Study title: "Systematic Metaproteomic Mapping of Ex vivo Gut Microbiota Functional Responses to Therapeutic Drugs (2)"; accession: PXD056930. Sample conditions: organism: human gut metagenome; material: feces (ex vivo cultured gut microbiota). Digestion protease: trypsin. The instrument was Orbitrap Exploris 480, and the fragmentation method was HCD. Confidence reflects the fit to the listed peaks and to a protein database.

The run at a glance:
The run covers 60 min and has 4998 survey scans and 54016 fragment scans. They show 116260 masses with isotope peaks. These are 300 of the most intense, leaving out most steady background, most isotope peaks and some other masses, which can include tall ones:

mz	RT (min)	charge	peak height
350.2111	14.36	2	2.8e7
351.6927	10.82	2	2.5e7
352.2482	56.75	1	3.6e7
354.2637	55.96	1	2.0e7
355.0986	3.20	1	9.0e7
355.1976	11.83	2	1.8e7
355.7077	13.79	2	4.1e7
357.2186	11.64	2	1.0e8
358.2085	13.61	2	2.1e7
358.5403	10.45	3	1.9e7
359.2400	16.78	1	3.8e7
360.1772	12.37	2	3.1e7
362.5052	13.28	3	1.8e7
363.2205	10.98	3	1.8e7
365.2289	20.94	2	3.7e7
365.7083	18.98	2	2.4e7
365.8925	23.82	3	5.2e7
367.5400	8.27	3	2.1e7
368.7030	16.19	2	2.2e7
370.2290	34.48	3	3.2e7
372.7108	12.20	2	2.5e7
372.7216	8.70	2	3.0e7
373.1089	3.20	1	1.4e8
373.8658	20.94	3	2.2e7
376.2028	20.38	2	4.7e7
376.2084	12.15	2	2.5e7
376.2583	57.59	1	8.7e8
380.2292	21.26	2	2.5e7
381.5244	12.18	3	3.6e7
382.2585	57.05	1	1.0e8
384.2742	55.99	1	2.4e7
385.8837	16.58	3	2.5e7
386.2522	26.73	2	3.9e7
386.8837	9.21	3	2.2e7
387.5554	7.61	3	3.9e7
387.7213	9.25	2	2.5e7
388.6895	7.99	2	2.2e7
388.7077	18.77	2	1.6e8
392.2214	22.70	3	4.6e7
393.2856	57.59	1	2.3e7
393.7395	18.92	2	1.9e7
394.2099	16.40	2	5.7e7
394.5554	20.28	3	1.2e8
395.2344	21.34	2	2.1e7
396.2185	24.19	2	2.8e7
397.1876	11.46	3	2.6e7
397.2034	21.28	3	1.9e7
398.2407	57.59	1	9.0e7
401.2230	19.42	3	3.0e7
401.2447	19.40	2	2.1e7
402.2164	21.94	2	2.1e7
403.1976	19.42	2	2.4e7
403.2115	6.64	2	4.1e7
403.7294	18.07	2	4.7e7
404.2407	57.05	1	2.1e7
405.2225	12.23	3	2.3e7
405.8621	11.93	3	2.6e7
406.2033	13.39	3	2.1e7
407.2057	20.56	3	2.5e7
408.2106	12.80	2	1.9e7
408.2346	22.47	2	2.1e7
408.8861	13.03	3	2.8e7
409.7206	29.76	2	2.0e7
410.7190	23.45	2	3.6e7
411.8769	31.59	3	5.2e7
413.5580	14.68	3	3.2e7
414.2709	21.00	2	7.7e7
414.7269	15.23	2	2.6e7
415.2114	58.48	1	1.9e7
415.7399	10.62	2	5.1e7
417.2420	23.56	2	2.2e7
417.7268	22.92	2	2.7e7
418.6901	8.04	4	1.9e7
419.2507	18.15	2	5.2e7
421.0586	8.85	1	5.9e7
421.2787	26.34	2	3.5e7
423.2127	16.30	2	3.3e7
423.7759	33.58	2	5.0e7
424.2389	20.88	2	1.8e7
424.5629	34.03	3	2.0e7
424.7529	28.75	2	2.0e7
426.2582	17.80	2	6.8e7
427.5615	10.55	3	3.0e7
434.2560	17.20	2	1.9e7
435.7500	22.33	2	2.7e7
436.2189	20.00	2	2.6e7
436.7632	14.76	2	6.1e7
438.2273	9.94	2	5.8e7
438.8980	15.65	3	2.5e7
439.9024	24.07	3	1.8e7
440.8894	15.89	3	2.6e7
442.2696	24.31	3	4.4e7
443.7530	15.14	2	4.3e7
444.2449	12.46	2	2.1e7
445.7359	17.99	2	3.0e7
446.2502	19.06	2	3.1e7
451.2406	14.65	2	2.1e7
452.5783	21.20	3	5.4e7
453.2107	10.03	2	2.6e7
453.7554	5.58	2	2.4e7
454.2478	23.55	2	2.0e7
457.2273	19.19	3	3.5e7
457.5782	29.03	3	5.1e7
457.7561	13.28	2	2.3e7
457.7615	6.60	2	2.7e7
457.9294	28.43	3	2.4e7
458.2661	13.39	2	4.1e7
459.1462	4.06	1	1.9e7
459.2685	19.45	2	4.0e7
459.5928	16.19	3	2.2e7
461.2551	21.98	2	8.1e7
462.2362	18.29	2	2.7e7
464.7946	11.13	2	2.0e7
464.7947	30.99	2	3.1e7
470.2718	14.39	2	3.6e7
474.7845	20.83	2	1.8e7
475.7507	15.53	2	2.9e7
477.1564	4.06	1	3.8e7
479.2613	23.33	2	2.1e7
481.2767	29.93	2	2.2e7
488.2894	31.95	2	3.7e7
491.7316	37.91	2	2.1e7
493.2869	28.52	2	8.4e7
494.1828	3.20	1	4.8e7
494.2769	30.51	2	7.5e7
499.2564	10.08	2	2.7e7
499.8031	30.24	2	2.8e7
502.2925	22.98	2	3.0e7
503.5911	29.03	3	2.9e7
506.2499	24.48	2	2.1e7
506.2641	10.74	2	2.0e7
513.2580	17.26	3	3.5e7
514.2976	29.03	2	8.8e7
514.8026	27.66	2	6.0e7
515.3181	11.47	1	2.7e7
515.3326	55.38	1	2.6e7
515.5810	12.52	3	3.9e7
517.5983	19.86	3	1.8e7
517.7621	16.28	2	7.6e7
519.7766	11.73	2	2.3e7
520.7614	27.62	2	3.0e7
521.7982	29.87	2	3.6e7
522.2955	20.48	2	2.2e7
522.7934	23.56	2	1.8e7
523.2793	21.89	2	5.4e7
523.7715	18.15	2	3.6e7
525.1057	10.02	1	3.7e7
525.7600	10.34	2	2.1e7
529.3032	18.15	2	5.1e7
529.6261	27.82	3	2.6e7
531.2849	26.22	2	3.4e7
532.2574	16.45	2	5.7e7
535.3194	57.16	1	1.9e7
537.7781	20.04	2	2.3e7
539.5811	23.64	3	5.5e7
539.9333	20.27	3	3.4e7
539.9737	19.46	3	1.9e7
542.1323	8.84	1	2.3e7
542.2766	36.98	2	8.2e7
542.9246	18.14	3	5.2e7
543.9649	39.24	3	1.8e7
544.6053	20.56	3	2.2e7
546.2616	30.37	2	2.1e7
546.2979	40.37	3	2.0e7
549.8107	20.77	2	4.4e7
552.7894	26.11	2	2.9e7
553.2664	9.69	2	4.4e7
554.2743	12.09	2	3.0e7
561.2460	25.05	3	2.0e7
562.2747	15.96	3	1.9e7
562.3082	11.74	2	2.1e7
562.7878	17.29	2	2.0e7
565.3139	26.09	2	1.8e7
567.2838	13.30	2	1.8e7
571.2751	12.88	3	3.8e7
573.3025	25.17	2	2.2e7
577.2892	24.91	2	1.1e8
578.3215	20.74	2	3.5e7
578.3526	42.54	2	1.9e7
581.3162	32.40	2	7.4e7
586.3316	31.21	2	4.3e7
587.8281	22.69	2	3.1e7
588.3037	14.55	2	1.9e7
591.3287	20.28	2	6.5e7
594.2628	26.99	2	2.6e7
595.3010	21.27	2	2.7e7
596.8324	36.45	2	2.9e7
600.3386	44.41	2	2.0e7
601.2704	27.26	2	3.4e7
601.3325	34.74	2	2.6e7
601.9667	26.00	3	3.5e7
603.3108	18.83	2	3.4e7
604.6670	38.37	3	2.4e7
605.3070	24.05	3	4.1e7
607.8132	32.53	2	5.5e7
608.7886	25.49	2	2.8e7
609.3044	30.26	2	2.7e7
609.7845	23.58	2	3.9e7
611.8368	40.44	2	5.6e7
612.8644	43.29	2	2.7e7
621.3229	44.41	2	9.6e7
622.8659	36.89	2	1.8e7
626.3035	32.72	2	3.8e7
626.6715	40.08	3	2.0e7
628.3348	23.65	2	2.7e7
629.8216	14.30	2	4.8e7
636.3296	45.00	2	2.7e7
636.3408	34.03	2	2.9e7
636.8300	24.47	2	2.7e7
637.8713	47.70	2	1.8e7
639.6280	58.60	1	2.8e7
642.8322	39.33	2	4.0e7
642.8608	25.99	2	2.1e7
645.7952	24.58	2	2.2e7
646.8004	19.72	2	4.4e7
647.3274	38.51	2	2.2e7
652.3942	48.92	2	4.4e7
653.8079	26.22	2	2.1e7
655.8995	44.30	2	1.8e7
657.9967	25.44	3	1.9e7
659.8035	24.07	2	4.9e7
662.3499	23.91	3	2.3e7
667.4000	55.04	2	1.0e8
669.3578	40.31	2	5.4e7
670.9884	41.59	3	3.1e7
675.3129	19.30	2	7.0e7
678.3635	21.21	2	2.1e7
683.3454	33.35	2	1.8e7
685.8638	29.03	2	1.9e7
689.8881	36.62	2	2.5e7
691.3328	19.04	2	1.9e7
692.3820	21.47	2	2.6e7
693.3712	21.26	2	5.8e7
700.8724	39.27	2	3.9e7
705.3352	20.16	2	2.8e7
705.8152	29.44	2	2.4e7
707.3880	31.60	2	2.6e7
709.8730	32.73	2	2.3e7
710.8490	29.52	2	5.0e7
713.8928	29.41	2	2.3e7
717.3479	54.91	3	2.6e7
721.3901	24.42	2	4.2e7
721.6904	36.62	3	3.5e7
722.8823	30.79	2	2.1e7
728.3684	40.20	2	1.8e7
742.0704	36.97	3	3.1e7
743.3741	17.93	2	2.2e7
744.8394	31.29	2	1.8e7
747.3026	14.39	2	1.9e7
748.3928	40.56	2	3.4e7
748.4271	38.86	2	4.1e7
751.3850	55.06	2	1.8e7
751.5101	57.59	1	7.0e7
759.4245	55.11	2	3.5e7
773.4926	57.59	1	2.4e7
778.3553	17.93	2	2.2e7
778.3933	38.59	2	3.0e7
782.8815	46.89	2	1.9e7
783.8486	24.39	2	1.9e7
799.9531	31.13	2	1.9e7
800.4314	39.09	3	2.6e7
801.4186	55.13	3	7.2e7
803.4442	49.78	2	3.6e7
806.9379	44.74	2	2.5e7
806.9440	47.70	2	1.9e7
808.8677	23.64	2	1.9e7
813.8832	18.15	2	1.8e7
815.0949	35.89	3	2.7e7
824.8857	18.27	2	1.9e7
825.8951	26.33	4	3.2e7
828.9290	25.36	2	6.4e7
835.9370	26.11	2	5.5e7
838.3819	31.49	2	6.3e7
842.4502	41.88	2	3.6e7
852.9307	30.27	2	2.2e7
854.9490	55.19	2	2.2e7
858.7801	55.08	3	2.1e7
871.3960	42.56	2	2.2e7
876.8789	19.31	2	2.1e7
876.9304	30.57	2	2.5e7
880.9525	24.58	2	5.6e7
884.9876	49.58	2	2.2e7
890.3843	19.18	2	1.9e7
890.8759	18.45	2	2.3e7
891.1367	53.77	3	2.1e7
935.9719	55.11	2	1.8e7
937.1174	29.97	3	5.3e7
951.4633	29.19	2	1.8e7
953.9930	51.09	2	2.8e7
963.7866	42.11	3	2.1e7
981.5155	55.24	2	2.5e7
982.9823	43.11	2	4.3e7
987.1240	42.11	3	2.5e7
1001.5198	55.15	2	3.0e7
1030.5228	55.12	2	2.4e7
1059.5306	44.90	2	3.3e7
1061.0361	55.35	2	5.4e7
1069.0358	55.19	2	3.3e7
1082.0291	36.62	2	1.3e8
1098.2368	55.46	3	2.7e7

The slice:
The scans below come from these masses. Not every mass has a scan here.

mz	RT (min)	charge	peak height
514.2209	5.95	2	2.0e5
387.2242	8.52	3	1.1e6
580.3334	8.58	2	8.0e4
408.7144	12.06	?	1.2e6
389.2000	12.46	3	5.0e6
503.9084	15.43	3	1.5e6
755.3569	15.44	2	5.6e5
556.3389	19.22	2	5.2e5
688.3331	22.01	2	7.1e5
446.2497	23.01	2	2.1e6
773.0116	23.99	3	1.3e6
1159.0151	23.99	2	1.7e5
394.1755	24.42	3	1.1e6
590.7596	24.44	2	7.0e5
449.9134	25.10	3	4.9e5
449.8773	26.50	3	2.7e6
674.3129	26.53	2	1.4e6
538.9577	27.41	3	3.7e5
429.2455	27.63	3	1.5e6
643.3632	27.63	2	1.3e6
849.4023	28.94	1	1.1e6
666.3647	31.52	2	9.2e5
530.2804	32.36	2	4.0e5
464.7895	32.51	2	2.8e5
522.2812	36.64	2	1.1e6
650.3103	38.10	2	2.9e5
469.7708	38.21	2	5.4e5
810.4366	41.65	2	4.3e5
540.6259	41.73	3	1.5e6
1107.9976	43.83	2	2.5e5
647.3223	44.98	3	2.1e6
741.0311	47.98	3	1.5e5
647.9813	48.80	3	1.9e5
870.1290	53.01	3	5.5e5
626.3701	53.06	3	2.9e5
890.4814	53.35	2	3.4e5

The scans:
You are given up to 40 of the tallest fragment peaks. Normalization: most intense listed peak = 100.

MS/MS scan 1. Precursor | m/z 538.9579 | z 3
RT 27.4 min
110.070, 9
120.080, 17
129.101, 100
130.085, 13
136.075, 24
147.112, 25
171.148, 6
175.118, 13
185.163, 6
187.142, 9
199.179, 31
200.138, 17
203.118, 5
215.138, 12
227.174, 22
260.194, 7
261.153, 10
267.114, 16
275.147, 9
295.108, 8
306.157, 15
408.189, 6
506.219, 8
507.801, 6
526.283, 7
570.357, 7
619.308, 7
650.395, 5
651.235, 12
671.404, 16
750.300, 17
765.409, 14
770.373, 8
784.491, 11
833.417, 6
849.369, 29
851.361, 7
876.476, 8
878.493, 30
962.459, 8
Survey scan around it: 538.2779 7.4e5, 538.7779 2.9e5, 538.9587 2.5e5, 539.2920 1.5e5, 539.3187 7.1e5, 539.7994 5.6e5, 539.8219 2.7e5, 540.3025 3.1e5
Match: RAHTTATPFDVTGLK (confidence 0.60) / other (confidence 0.40)
Interpreted peaks:
* 129.101 = y1-H2O
* 147.112 = y1
* 120.080 = immonium F
* 130.085 = y1-NH3
* 275.147 = b5-H2O^2
* 110.070 = immonium H
* 876.476 = y8
* 260.194 = y2

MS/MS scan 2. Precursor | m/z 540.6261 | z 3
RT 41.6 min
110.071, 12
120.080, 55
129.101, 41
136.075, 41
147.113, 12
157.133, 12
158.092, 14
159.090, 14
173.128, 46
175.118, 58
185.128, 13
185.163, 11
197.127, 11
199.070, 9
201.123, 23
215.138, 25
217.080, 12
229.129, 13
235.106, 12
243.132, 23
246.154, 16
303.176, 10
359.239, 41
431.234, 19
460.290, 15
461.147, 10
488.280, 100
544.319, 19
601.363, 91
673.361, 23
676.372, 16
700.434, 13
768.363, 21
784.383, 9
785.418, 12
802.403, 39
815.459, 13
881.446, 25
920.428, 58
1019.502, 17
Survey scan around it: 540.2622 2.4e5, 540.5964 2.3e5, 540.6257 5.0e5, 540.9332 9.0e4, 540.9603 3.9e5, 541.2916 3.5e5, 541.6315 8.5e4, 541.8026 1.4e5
Match: KFAITDEDVIELAR (confidence 0.99)
Interpreted peaks:
* 488.280 = y4
* 601.363 = y5
* 175.118 = y1
* 920.428 = b8
* 120.080 = immonium F
* 359.239 = y3
* 215.138 = internal IT
* 243.132 = internal IE
* 1019.502 = b9
* 676.372 = b6
* 246.154 = y2
* 460.290 = b4
* 158.092 = y1-NH3
* 700.434 = y6
* 229.129 = y2-NH3
* 815.459 = y7
* 185.128 = internal AI
* 157.133 = internal AI-CO
* 217.080 = internal TD
* 197.127 = internal IT-H2O
* 461.147 = internal TDED
* 199.070 = internal TD-H2O
Probable second peptide in the scan: QMDSELIEELQQR (3+), giving y2 303.176, y3 431.234, y4 544.319, y5 673.361, y6 802.403

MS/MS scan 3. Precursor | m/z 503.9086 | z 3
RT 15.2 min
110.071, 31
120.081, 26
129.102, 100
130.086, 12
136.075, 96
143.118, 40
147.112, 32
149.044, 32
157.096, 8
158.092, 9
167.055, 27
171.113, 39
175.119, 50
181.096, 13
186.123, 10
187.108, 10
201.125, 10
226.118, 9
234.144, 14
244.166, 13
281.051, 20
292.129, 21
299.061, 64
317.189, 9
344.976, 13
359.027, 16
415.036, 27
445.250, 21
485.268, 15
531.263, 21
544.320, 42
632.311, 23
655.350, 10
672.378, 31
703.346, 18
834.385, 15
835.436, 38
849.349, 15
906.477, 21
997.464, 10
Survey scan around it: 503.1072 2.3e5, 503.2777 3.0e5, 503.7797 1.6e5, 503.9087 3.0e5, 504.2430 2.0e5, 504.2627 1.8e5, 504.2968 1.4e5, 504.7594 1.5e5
Match: TPADKYMATGNQGR (confidence 0.90)
Interpreted peaks:
* 136.075 = immonium Y
* 175.119 = y1
* 171.113 = a2
* 632.311 = y6
* 531.263 = y5
* 703.346 = y7
* 834.385 = y8
* 181.096 = b2-H2O
* 158.092 = y1-NH3

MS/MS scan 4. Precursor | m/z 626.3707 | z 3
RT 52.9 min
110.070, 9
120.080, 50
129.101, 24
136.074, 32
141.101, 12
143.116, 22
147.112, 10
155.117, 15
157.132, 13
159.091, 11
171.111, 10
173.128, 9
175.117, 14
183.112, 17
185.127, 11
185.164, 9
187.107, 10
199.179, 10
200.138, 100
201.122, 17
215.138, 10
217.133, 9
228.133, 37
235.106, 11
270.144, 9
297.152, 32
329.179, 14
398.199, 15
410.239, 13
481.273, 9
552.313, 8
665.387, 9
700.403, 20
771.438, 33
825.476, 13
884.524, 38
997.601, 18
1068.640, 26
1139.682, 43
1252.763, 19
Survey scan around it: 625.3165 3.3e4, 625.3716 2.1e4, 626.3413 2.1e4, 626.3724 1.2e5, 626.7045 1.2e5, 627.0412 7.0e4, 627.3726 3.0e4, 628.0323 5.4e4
Match: NITPAQIAAILASARPAKA (confidence 0.99)
Interpreted peaks:
* 200.138 = a2
* 1139.682 = y12
* 884.524 = y9
* 228.133 = b2
* 771.438 = y8
* 297.152 = internal PAQ
* 1068.640 = y11
* 700.403 = y7
* 1252.763 = y13
* 997.601 = y10
* 201.122 = y2-NH3
* 398.199 = internal TPAQ
* 329.179 = b3
* 825.476 = y17^2
* 157.132 = internal IA-CO
* 410.239 = internal PAQI
* 185.127 = internal IA
* 215.138 = internal IT
* 270.144 = internal TPA
* 481.273 = internal PAQIA

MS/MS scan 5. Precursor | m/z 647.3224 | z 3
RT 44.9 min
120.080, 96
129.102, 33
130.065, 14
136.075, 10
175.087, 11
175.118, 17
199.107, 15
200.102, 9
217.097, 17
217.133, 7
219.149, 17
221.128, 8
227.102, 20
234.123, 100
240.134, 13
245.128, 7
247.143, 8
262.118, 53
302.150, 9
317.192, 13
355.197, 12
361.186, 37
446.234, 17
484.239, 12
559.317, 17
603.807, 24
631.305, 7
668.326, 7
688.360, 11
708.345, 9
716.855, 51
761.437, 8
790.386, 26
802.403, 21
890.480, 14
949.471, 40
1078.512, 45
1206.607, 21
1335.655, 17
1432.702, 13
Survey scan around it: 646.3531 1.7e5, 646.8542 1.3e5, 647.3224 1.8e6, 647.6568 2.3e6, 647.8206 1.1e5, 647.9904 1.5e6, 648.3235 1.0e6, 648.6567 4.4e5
Match: NFVFPEKEFNELEAAR (confidence 0.99)
Interpreted peaks:
* 234.123 = a2
* 120.080 = immonium F
* 262.118 = b2
* 716.855 = y12^2
* 1078.512 = y9
* 949.471 = y8
* 361.186 = b3
* 790.386 = y13^2
* 603.807 = y10^2
* 1206.607 = y10
* 802.403 = y7
* 227.102 = internal PE
* 219.149 = internal FV-CO
* 559.317 = y5
* 175.118 = y1
* 446.234 = y4
* 1335.655 = y11
* 199.107 = internal PE-CO
* 317.192 = y3
* 1432.702 = y12
* 355.197 = internal PEK
* 484.239 = internal PEKE
* 688.360 = y6
* 708.345 = y12-NH3^2
* 247.143 = internal FV
* 631.305 = internal PEKEF
* 217.133 = internal FP-CO
* 245.128 = internal FP
* 668.326 = y11^2

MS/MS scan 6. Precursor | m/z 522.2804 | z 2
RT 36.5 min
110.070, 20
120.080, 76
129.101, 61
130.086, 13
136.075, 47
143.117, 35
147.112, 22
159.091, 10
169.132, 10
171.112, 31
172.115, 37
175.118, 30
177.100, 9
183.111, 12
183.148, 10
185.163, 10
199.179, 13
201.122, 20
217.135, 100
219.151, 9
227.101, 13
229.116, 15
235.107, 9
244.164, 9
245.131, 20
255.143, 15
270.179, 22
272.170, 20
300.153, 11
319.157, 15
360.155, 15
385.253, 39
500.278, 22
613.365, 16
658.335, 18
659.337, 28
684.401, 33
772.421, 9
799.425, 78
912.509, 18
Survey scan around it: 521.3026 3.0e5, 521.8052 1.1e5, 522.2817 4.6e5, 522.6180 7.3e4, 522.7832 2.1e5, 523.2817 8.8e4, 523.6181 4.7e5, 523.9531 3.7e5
Match: MLDALDIPR (confidence 0.99)
Interpreted peaks:
* 217.135 = a2
* 799.425 = y7
* 385.253 = y3
* 684.401 = y6
* 175.118 = y1
* 500.278 = y4
* 201.122 = internal LD-CO
* 272.170 = y2
* 245.131 = b2
* 912.509 = y8
* 613.365 = y5
* 255.143 = y2-NH3
* 360.155 = b3
* 229.116 = internal LD
* 300.153 = internal LDA

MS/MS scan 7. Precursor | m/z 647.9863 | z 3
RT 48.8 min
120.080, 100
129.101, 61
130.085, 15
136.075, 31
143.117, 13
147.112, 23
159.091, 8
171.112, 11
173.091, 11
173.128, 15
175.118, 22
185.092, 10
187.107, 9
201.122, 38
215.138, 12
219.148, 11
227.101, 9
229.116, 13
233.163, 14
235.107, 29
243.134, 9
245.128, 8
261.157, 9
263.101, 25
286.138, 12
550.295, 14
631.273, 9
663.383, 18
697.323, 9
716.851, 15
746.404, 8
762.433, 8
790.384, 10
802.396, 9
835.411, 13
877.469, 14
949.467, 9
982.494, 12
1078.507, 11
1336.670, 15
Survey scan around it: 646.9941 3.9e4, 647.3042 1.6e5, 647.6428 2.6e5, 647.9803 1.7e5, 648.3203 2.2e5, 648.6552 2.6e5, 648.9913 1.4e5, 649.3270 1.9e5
Match: N(+0.98)FVFPEKEFNELEAAR at M+1 (confidence 0.85) / other (confidence 0.15)
Interpreted peaks:
* 120.080 = immonium F
* 235.107 = a2
* 263.101 = b2
* 175.118 = y1
* 716.851 = y12^2
* 1078.507 = y9
* 790.384 = y13^2
* 949.467 = y8
* 802.396 = y7

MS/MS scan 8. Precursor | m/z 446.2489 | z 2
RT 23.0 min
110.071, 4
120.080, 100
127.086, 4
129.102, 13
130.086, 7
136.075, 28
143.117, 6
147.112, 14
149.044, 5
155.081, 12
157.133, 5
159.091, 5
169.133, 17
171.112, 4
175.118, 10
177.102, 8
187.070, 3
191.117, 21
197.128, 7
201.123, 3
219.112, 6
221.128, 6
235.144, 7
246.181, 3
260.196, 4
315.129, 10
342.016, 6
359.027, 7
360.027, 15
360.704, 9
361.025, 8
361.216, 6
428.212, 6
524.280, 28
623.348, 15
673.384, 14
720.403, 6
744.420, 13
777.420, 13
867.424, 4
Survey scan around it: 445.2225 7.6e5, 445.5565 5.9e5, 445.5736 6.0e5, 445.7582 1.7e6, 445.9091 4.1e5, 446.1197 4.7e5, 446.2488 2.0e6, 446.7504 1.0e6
Match: FAGEQLVK (confidence 0.98)
Interpreted peaks:
* 120.080 = immonium F
* 191.117 = a2
* 673.384 = y6
* 147.112 = y1
* 129.102 = y1-H2O
* 744.420 = y7
* 315.129 = internal GEQ
* 130.086 = y1-NH3
* 219.112 = b2
* 428.212 = internal GEQL
* 246.181 = y2

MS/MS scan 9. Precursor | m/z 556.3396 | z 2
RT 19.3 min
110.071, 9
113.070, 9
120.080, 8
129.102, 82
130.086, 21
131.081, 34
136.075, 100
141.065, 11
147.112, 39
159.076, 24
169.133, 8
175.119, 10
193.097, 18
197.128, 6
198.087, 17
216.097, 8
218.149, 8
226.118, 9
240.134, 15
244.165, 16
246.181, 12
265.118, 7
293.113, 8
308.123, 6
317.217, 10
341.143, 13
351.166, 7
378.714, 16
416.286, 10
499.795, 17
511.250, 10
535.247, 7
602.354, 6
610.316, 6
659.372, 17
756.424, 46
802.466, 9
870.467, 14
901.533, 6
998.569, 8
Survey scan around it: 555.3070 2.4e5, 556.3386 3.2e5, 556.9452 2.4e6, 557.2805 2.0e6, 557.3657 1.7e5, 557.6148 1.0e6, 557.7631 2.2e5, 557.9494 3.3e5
Match: LPVKEDVIAK (confidence 0.99)
Interpreted peaks:
* 129.102 = y1-H2O
* 147.112 = y1
* 130.086 = y1-NH3
* 499.795 = y9^2
* 802.466 = y7
* 218.149 = y2
* 901.533 = y8
Probable second peptide in the scan: ASGYYEKNPGADVAVK (3+), giving b2 159.076, b3 216.097, y2 246.181, y3 317.217, y4 416.286, y7 659.372, y8 756.424, y9 870.467

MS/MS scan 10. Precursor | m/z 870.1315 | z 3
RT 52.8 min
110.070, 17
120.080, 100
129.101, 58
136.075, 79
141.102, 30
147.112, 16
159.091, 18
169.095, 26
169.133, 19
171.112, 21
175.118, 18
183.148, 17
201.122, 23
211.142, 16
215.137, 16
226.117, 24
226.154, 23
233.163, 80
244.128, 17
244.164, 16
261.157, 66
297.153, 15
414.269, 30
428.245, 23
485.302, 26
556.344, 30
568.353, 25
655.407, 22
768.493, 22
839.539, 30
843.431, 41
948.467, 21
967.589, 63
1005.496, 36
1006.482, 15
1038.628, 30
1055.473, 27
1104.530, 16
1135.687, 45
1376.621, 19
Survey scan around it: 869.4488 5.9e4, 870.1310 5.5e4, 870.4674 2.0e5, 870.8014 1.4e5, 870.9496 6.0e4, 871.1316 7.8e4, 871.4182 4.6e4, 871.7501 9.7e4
Match: LFIDNFDKYTDTPAGAALVAAGPKL (confidence 0.90)
Interpreted peaks:
* 120.080 = immonium F
* 233.163 = a2
* 136.075 = immonium Y
* 261.157 = b2
* 967.589 = y11
* 1135.687 = y13
* 414.269 = y4
* 556.344 = y6
* 839.539 = y9
* 141.102 = internal PA-CO
* 1038.628 = y12
* 169.095 = internal PA
* 485.302 = y5
* 568.353 = y13^2
* 226.117 = internal PAG
* 226.154 = internal PK
* 655.407 = y7
* 768.493 = y8
* 171.112 = internal VA
* 244.128 = internal DK
* 297.153 = internal PAGA

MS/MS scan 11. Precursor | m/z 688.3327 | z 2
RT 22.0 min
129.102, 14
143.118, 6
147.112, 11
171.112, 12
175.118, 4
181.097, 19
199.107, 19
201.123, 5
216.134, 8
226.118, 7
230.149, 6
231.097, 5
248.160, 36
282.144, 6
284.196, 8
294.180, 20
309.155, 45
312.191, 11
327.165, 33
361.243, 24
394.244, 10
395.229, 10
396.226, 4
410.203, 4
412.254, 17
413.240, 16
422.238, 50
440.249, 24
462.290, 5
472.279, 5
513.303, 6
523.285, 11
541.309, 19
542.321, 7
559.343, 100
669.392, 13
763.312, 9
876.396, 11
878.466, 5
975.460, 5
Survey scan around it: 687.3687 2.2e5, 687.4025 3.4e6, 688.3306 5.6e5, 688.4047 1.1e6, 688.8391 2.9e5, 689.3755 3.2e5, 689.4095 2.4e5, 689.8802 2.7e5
Match: AVTEVINAC(+57.02)DAGR (confidence 0.90)
Interpreted peaks:
* 171.112 = b2
* 876.396 = y8
* 763.312 = y7
* 143.118 = a2
* 975.460 = y9
* 175.118 = y1

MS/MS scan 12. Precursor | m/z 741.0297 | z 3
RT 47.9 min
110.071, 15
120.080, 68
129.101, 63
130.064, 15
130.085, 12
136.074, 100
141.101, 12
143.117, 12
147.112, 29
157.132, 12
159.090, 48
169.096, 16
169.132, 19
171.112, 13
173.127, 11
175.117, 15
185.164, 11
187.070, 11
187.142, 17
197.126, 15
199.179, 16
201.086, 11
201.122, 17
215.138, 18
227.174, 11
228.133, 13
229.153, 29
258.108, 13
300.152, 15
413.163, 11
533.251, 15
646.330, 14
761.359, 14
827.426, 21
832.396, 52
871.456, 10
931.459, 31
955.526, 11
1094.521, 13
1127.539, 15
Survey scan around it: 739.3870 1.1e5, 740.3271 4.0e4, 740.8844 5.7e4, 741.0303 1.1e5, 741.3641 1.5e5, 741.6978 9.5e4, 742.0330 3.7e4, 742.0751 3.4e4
Match: IKAEQDAAWNYVADLAEGEK (confidence 0.90)
Interpreted peaks:
* 136.074 = immonium Y
* 129.101 = y1-H2O
* 832.396 = y8
* 159.090 = immonium W
* 931.459 = y9
* 147.112 = y1
* 827.426 = b8
* 1127.539 = b10
* 533.251 = y5
* 300.152 = internal ADL
* 130.064 = y2-NH3^2
* 646.330 = y6
* 761.359 = y7
* 171.112 = internal VA
* 1094.521 = y10
* 258.108 = internal EQ
* 143.117 = internal VA-CO
* 130.085 = y1-NH3
* 187.070 = internal DA
* 201.086 = internal AE

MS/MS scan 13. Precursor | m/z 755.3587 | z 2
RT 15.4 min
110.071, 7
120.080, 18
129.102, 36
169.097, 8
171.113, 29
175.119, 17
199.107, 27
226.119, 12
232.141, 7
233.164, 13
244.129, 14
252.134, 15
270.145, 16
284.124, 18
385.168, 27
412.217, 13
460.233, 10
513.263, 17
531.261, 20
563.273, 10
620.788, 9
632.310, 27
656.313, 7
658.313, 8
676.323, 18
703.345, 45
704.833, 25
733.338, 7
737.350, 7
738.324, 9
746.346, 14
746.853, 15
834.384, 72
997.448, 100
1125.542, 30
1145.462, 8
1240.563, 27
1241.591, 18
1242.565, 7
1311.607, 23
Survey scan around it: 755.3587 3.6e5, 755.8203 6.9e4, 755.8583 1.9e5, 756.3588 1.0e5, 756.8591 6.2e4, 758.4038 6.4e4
The same neutral mass as scan 3, in a different charge state and at about the same time. The peaks in common include scan 3's y1, y5, y6, y7 and y8.
Match: TPADKYMATGNQGR (confidence 0.99)
Interpreted peaks:
* 997.448 = y9
* 834.384 = y8
* 703.345 = y7
* 1125.542 = y10
* 171.113 = a2
* 1240.563 = y11
* 632.310 = y6
* 385.168 = b4
* 199.107 = b2
* 704.833 = y13^2
* 1311.607 = y12
* 531.261 = y5
* 676.323 = b6
* 284.124 = internal PAD
* 513.263 = b5
* 175.119 = y1
* 270.145 = b3
* 746.853 = precursor-NH3^2
* 252.134 = b3-H2O
* 746.346 = precursor-H2O^2
* 244.129 = internal DK
* 412.217 = internal PADK
* 563.273 = y10^2
* 620.788 = y11^2
* 658.313 = b6-H2O
* 169.097 = internal PA
* 232.141 = y2
* 656.313 = y12^2

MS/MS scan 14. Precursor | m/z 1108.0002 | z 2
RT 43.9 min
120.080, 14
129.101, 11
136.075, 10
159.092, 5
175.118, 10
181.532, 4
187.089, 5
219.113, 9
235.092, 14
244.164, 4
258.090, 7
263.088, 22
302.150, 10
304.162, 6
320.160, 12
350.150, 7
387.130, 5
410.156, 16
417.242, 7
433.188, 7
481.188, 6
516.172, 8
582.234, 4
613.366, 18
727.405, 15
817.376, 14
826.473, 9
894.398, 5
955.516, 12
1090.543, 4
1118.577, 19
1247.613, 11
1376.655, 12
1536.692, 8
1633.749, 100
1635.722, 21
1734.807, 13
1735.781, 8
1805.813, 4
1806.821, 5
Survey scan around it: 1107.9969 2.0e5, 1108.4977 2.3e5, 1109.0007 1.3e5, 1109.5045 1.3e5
Match: MMFATPC(+57.02)EEYEVNPVLER (confidence 0.99)
Interpreted peaks:
* 1633.749 = y13
* 263.088 = b2
* 1118.577 = y9
* 613.366 = y5
* 410.156 = b3
* 727.405 = y6
* 120.080 = immonium F
* 817.376 = y13^2
* 235.092 = a2
* 1734.807 = y14
* 955.516 = y8
* 1376.655 = y11
* 320.160 = internal FAT
* 1247.613 = y10
* 302.150 = internal FAT-H2O
* 136.075 = immonium Y
* 175.118 = y1
* 826.473 = y7
* 219.113 = internal FA
* 1536.692 = y12
* 516.172 = internal PC(+57.02)EE
* 258.090 = internal PC(+57.02)
* 417.242 = y3
* 350.150 = internal MFA
* 304.162 = y2
* 481.188 = b4
* 387.130 = internal PC(+57.02)E
* 1806.821 = y15+i
* 894.398 = y15-H2O^2
* 1805.813 = y15
* 582.234 = b5

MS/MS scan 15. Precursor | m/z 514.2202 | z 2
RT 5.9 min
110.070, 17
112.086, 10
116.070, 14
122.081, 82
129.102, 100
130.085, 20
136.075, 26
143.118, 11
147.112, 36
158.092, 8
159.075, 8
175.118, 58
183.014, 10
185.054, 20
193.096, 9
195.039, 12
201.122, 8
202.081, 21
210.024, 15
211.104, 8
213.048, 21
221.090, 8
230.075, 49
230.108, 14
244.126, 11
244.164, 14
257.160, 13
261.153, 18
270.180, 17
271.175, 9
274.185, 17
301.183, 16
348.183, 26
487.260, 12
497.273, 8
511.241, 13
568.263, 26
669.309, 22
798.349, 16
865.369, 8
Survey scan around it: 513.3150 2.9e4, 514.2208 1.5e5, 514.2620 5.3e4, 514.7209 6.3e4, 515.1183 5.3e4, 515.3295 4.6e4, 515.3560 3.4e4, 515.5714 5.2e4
Match: DNETGYSNK (confidence 0.99)
Interpreted peaks:
* 129.102 = y1-H2O
* 230.075 = b2
* 147.112 = y1
* 348.183 = y3
* 568.263 = y5
* 136.075 = immonium Y
* 669.309 = y6
* 213.048 = b2-NH3
* 202.081 = a2
* 130.085 = y1-NH3
* 261.153 = y2
* 798.349 = y7
* 511.241 = y4
* 244.126 = y2-NH3

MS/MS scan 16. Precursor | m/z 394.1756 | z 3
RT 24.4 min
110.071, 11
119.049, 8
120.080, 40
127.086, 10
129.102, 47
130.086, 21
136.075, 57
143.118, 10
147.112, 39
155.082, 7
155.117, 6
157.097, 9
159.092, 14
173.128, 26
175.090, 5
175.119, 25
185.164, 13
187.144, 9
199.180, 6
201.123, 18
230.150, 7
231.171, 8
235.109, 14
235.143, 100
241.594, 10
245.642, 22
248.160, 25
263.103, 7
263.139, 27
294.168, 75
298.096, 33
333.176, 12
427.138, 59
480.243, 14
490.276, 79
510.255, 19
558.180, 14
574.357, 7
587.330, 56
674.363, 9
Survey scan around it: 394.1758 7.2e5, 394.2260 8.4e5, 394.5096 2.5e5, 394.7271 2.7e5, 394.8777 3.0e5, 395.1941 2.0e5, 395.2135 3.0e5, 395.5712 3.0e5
Match: C(+57.02)HEMIDFTK (confidence 0.99)
Interpreted peaks:
* 427.138 = b3
* 129.102 = y1-H2O
* 120.080 = immonium F
* 147.112 = y1
* 298.096 = b2
* 248.160 = y2
* 130.086 = y1-NH3
* 510.255 = y4
* 558.180 = b4
* 110.071 = immonium H
* 230.150 = y2-H2O

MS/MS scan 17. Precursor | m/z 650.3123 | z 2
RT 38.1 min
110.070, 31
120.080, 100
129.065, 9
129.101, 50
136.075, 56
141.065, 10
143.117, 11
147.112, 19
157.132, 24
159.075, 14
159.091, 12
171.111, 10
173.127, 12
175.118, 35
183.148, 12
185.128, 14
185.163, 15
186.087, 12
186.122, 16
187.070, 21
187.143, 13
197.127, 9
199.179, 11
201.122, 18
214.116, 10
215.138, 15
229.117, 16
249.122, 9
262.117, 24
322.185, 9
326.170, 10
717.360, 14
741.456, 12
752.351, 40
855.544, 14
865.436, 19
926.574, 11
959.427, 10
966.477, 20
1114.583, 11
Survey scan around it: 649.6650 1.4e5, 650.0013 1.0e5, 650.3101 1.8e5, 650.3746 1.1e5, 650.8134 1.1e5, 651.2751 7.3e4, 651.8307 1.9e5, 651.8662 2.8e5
Match: GEFTLTAEEFR (confidence 0.99)
Interpreted peaks:
* 120.080 = immonium F
* 752.351 = y6
* 175.118 = y1
* 187.070 = b2
* 966.477 = y8
* 865.436 = y7
* 159.075 = a2
* 322.185 = y2

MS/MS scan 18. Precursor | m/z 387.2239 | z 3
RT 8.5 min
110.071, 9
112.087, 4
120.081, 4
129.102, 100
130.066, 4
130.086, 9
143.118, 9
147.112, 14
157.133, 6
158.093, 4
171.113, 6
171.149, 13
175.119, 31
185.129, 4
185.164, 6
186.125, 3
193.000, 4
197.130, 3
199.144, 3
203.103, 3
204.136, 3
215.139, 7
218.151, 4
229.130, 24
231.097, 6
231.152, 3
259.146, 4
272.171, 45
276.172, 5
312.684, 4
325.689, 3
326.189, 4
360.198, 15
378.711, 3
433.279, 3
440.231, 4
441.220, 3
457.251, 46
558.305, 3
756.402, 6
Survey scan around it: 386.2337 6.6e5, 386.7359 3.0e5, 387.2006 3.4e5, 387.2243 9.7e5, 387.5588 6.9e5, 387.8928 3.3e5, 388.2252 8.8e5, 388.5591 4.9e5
Match: KFKPTTPGQR (confidence 0.99)
Interpreted peaks:
* 457.251 = y4
* 175.119 = y1
* 229.130 = y4^2
* 360.198 = y3
* 756.402 = y7
* 276.172 = b2
* 120.081 = immonium F
* 112.087 = immonium R-NH3
* 440.231 = y4-NH3
* 158.093 = y1-NH3
* 259.146 = b2-NH3
* 558.305 = y5
* 378.711 = y7^2

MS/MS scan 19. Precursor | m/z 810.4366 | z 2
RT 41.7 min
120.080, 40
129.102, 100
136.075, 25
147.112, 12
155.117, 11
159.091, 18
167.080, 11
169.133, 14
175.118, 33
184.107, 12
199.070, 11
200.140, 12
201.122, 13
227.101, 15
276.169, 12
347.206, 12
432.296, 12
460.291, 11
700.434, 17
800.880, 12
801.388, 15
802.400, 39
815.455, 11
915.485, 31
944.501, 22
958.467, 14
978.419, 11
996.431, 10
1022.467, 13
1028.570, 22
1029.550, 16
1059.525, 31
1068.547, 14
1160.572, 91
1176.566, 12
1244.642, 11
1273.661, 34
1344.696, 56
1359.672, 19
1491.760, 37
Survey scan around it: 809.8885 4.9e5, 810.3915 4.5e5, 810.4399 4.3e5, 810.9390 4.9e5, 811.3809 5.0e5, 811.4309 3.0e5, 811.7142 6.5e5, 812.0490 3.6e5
The same neutral mass as scan 2, in a different charge state and at about the same time. The peaks in common include scan 2's b4, y1, y6 and y7.
Match: KFAITDEDVIELAR (confidence 0.99)
Interpreted peaks:
* 1160.572 = y10
* 1344.696 = y12
* 120.080 = immonium F
* 1491.760 = y13
* 1273.661 = y11
* 175.118 = y1
* 1059.525 = y9
* 944.501 = y8
* 700.434 = y6
* 432.296 = a4
* 276.169 = b2
* 347.206 = b3
* 460.291 = b4
* 815.455 = y7
Probable second peptide in the scan: QMDSELIEELQQR (2+), giving y6 802.400, y7 915.485, y8 1028.570, y10 1244.642, y11 1359.672

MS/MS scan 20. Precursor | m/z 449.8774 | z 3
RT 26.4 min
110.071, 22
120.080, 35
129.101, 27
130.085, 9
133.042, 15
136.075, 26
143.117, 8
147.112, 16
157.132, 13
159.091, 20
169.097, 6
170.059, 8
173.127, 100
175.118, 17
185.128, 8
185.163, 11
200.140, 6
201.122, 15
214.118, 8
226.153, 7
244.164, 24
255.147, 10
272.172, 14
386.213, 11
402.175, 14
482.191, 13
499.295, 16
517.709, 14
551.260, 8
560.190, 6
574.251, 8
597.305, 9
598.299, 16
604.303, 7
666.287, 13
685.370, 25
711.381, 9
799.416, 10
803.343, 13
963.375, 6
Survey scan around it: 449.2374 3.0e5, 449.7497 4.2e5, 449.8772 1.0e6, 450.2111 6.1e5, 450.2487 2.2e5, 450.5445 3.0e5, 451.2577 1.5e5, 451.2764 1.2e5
Match: SLLAC(+57.02)HDFC(+57.02)PK (confidence 0.99)
Interpreted peaks:
* 173.127 = a2
* 120.080 = immonium F
* 129.101 = y1-H2O
* 244.164 = y2
* 110.071 = immonium H
* 147.112 = y1
* 201.122 = b2
* 133.042 = immonium C(cam)
* 517.709 = y8^2
* 402.175 = y6^2
* 482.191 = y7^2
* 157.132 = internal LA-CO
* 803.343 = y6
* 666.287 = y5
* 130.085 = y1-NH3
* 185.128 = internal LA
* 574.251 = y9^2
* 551.260 = y4
* 226.153 = y2-H2O
* 560.190 = internal C(+57.02)HDF
* 963.375 = y7

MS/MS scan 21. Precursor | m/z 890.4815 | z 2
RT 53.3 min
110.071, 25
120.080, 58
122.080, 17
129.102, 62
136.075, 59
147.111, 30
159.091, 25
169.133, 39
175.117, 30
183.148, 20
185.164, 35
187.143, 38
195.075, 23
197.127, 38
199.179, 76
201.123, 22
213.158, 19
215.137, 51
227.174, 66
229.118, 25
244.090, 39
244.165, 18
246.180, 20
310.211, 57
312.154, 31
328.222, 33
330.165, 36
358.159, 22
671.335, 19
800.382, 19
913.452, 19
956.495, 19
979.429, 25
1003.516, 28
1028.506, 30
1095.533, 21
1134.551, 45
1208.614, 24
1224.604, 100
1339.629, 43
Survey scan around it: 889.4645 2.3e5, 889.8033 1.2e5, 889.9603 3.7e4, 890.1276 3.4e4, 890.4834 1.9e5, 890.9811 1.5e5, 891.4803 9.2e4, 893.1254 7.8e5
Match: ILTLDPVDIEFYDVK (confidence 0.90)
Interpreted peaks:
* 1224.604 = y10
* 199.179 = a2
* 227.174 = b2
* 129.102 = y1-H2O
* 136.075 = immonium Y
* 120.080 = immonium F
* 310.211 = b3-H2O
* 215.137 = internal LT
* 1339.629 = y11
* 169.133 = internal PV-CO
* 187.143 = internal LT-CO
* 197.127 = internal PV
* 330.165 = internal TLD
* 328.222 = b3
* 312.154 = internal DPV
* 1028.506 = y8
* 147.111 = y1
* 229.118 = internal LD
* 358.159 = internal DIE
* 201.123 = internal LD-CO
* 246.180 = y2
* 800.382 = y6
* 913.452 = y7
* 671.335 = y5

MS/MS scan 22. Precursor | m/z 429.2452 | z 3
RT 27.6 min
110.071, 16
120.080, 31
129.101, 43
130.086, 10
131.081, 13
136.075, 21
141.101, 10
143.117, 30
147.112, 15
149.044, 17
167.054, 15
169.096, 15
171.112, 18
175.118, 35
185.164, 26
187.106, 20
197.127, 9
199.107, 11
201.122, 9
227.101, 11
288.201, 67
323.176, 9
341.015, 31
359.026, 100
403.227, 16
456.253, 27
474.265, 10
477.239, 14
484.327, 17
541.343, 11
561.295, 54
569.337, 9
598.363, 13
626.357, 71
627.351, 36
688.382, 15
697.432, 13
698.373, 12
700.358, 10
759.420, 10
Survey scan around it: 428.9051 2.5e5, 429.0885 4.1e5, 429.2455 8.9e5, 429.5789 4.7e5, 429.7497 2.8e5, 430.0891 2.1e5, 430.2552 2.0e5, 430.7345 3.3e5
Match: RIEGLGVSADLR (confidence 0.99)
Interpreted peaks:
* 626.357 = b6
* 288.201 = y2
* 561.295 = y5
* 175.118 = y1
* 456.253 = b4
* 403.227 = y3
* 598.363 = a6
* 541.343 = a5
* 474.265 = y4
* 700.358 = y7-NH3
* 569.337 = b5

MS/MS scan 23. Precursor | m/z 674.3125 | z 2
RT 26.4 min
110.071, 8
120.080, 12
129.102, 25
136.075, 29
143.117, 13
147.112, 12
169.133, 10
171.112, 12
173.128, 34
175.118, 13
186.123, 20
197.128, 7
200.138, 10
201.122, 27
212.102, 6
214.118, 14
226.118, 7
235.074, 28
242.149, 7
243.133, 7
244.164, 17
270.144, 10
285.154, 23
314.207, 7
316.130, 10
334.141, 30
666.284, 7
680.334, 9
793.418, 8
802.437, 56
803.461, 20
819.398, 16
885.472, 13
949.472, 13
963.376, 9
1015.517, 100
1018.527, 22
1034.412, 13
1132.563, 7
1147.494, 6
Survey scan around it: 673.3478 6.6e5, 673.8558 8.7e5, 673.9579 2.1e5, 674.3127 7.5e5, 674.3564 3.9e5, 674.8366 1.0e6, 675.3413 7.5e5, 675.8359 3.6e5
The same neutral mass as scan 20, at another charge and at about the same time. The peaks in common include scan 20's b2, y1, y2, y5 and y7.
Match: SLLAC(+57.02)HDFC(+57.02)PK (confidence 0.99)
Interpreted peaks:
* 173.128 = a2
* 201.122 = b2
* 129.102 = y1-H2O
* 244.164 = y2
* 1034.412 = y8
* 120.080 = immonium F
* 147.112 = y1
* 963.376 = y7
* 110.071 = immonium H
* 314.207 = b3
* 666.284 = y5
* 1147.494 = y9

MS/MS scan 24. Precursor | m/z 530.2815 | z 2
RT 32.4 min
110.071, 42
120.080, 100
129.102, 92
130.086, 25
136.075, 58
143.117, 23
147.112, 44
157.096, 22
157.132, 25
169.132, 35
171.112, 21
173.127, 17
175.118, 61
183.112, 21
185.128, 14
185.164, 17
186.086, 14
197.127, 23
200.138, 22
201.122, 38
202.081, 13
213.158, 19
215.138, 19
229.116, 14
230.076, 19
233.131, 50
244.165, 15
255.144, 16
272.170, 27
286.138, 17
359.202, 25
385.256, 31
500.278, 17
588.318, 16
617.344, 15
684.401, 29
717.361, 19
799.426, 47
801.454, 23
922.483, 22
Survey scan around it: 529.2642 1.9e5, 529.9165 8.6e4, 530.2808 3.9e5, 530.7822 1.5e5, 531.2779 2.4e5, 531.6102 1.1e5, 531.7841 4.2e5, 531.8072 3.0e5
Against scan 6, the neutral mass is about 16.00 Da heavier. The peaks in common include scan 6's y1, y2, y3, y4, y6 and y7.
Match: M(+15.99)LDALDIPR (confidence 0.99)
Interpreted peaks:
* 175.118 = y1
* 233.131 = a2
* 799.426 = y7
* 385.256 = y3
* 684.401 = y6
* 272.170 = y2
* 197.127 = b2-CH4SO
* 500.278 = y4
* 255.144 = y2-NH3

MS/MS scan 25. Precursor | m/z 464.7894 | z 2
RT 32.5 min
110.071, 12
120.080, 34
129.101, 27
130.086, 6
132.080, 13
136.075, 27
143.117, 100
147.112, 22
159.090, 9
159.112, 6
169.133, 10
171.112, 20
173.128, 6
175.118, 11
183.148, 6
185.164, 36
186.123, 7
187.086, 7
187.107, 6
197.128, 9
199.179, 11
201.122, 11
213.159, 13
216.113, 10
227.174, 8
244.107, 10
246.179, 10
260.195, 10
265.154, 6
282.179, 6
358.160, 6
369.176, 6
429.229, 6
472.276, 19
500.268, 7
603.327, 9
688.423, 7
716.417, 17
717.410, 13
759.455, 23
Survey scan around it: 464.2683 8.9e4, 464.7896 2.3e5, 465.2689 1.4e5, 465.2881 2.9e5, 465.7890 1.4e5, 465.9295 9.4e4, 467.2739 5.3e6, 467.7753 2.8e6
Match: VILLEDVK (confidence 0.90)
Interpreted peaks:
* 185.164 = a2
* 129.101 = y1-H2O
* 147.112 = y1
* 716.417 = y6
* 213.159 = b2
* 246.179 = y2
* 603.327 = y5
* 130.086 = y1-NH3

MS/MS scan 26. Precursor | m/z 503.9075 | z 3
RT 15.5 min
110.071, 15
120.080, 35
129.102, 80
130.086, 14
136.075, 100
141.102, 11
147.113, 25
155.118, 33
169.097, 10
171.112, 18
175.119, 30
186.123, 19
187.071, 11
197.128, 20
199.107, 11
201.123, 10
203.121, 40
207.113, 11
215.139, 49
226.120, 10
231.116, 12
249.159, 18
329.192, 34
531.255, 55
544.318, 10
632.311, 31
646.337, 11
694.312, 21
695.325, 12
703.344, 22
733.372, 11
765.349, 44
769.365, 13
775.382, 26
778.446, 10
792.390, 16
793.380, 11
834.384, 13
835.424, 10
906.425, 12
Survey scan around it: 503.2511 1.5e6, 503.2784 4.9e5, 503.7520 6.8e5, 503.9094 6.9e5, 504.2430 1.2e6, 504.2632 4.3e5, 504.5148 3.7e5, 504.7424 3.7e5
The same neutral mass as scan 13, at another charge and at about the same time. Shared peaks include scan 13's b2, y1, y5, y6, y7 and y8.
Match: TPADKYMATGNQGR (confidence 0.90)
Interpreted peaks:
* 136.075 = immonium Y
* 531.255 = y5
* 632.311 = y6
* 175.119 = y1
* 703.344 = y7
* 171.112 = a2
* 834.384 = y8
* 199.107 = b2

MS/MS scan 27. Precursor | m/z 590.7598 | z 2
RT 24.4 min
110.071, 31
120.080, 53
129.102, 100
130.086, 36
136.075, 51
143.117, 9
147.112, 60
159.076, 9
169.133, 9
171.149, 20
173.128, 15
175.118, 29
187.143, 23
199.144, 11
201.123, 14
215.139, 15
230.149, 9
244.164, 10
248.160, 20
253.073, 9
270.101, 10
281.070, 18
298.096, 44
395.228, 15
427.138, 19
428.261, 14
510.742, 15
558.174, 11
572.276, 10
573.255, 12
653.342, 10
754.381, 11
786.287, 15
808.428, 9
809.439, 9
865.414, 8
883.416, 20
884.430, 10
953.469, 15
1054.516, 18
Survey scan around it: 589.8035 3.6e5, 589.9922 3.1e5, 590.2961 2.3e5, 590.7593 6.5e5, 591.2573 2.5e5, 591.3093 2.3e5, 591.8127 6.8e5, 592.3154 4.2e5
The same neutral mass as scan 16, in a different charge state and at about the same time. Recurring here: scan 16's b2, b3, b4, y1 and y2.
Match: C(+57.02)HEMIDFTK (confidence 0.99)
Interpreted peaks:
* 129.102 = y1-H2O
* 147.112 = y1
* 120.080 = immonium F
* 298.096 = b2
* 130.086 = y1-NH3
* 110.071 = immonium H
* 248.160 = y2
* 883.416 = y7
* 427.138 = b3
* 395.228 = y3
* 786.287 = b6
* 510.742 = y8^2
* 754.381 = y6
* 558.174 = b4
* 270.101 = a2
* 230.149 = y2-H2O
* 865.414 = y7-H2O

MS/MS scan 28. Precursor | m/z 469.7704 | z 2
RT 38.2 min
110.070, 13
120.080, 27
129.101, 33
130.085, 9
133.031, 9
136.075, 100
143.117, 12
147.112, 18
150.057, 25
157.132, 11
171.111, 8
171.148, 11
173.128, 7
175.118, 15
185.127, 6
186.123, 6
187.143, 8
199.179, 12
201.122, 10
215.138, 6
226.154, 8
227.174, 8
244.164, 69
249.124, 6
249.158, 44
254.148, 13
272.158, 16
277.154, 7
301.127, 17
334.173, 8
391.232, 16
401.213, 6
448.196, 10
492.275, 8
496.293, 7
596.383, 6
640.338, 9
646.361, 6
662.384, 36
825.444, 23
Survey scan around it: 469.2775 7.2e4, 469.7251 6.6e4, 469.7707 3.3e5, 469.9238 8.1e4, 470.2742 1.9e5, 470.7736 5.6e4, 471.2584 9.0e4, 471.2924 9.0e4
Match: IYGITFPK (confidence 0.50) / LYGITFPK (confidence 0.50)
The sequence fits with Ile and with Leu.
Interpreted peaks, taking the likeliest candidate:
* 136.075 = immonium Y
* 244.164 = y2
* 249.158 = a2
* 662.384 = y6
* 129.101 = y1-H2O
* 120.080 = immonium F
* 825.444 = y7
* 147.112 = y1
* 391.232 = y3
* 272.158 = internal GIT
* 254.148 = internal GIT-H2O
* 143.117 = internal GI-CO
* 130.085 = y1-NH3
* 492.275 = y4
* 226.154 = y2-H2O
* 187.143 = internal IT-CO
* 334.173 = b3
* 171.111 = internal GI
* 277.154 = b2
* 249.124 = internal TF
* 215.138 = internal IT

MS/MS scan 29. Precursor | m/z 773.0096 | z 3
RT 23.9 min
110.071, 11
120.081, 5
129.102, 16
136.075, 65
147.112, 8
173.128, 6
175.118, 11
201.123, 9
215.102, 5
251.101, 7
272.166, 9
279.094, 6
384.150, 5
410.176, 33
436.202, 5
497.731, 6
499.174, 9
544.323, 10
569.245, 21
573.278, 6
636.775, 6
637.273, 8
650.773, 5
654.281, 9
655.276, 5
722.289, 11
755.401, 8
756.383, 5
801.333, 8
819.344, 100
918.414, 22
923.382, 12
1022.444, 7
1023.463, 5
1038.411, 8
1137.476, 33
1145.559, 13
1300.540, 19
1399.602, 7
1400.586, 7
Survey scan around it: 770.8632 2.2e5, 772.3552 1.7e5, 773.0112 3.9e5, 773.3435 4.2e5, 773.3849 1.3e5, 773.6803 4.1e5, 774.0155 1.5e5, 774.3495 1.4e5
Match: VDTNHSPDGVDYVVPGNDDSSK (confidence 0.99)
Interpreted peaks:
* 819.344 = y8
* 136.075 = immonium Y
* 410.176 = y8^2
* 1137.476 = b11
* 918.414 = y9
* 569.245 = b11^2
* 1300.540 = b12
* 129.102 = y1-H2O
* 923.382 = b9
* 110.071 = immonium H
* 722.289 = y7
* 654.281 = b6
* 499.174 = internal PGNDD
* 801.333 = y8-H2O
* 147.112 = y1
* 1022.444 = b10
* 1399.602 = b13
* 251.101 = internal DY-CO
* 279.094 = internal DY
* 384.150 = internal PGND
* 436.202 = y4
* 215.102 = b2
* 650.773 = b12^2

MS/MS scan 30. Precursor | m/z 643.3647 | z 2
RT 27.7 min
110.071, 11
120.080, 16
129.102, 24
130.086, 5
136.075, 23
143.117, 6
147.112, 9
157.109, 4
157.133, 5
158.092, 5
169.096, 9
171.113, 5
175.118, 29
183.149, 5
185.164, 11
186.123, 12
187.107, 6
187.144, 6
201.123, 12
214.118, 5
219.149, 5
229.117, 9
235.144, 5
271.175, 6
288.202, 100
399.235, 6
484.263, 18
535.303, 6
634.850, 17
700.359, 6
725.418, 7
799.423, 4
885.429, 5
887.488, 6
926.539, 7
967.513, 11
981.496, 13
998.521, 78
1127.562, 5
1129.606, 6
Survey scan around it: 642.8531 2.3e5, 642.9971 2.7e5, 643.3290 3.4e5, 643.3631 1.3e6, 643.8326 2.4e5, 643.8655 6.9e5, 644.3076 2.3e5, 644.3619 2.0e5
Match: RIEGLGVSADLR (confidence 0.90)
Interpreted peaks:
* 288.202 = y2
* 998.521 = b10
* 175.118 = y1
* 634.850 = precursor-NH3^2
* 981.496 = b10-NH3
* 201.123 = internal DL-CO
* 229.117 = internal DL
* 169.096 = internal VS-H2O
* 725.418 = b7
* 887.488 = y9
* 143.117 = internal GL-CO
* 700.359 = y7-NH3
* 271.175 = y2-NH3
* 1129.606 = y11
* 187.107 = internal VS
* 399.235 = b3
* 158.092 = y1-NH3
* 171.113 = internal GL
* 157.109 = y1-H2O

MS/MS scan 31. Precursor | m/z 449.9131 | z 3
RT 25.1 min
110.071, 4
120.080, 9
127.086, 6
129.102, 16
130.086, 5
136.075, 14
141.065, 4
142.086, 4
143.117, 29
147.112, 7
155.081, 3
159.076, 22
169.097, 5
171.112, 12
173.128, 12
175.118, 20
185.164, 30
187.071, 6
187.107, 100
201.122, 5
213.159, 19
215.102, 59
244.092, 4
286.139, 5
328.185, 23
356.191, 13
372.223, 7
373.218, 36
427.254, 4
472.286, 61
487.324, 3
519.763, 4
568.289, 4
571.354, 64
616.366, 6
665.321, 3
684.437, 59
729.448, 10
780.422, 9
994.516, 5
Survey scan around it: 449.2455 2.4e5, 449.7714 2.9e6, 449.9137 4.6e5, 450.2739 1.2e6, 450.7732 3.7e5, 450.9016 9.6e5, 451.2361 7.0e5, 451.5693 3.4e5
Match: VIPGTSKDDFIR (confidence 0.90)
Interpreted peaks:
* 185.164 = a2
* 175.118 = y1
* 213.159 = b2
* 120.080 = immonium F
* 780.422 = b8-H2O
* 519.763 = y9^2
* 568.289 = y10^2
* 665.321 = y5

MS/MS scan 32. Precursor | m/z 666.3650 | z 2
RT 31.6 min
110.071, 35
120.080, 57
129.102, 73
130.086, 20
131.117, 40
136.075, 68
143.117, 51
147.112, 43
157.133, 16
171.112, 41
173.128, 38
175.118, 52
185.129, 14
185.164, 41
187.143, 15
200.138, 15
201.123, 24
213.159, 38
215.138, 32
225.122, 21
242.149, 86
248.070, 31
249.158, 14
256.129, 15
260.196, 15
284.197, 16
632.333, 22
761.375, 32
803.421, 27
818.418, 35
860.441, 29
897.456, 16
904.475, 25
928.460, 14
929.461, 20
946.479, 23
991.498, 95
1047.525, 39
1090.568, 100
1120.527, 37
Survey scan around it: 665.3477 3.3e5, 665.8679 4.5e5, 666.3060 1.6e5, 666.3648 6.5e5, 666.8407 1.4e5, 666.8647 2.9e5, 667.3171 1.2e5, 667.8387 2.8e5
Match: LQVSTGLLESER (confidence 0.90)
Interpreted peaks:
* 1090.568 = y10
* 991.498 = y9
* 242.149 = b2
* 175.118 = y1
* 803.421 = y7
* 904.475 = y8
* 225.122 = b2-NH3
* 284.197 = internal GLL

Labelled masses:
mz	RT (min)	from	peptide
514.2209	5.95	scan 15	DNETGYSNK
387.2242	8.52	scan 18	KFKPTTPGQR
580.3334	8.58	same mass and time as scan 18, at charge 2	KFKPTTPGQR
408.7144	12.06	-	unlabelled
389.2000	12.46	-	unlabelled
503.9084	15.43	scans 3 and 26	TPADKYMATGNQGR
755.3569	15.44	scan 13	TPADKYMATGNQGR
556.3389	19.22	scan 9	LPVKEDVIAK
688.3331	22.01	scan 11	AVTEVINAC(+57.02)DAGR
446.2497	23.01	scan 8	FAGEQLVK
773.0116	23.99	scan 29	VDTNHSPDGVDYVVPGNDDSSK
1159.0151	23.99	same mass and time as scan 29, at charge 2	VDTNHSPDGVDYVVPGNDDSSK
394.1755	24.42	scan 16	C(+57.02)HEMIDFTK
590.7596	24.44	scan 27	C(+57.02)HEMIDFTK
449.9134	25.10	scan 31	VIPGTSKDDFIR
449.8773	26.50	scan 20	SLLAC(+57.02)HDFC(+57.02)PK
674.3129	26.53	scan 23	SLLAC(+57.02)HDFC(+57.02)PK
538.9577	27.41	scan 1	RAHTTATPFDVTGLK (uncertain)
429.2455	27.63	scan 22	RIEGLGVSADLR
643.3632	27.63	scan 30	RIEGLGVSADLR
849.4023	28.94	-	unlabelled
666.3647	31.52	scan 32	LQVSTGLLESER
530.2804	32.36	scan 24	M(+15.99)LDALDIPR
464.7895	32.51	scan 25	VILLEDVK
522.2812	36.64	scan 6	MLDALDIPR
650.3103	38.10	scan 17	GEFTLTAEEFR
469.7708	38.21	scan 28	IYGITFPK (I or L uncertain)
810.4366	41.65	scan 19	KFAITDEDVIELAR
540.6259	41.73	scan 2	KFAITDEDVIELAR
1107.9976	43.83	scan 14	MMFATPC(+57.02)EEYEVNPVLER
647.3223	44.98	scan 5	NFVFPEKEFNELEAAR
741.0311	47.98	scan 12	IKAEQDAAWNYVADLAEGEK
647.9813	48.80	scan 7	N(+0.98)FVFPEKEFNELEAAR at M+1
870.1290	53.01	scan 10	LFIDNFDKYTDTPAGAALVAAGPKL
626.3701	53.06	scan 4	NITPAQIAAILASARPAKA
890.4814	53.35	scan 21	ILTLDPVDIEFYDVK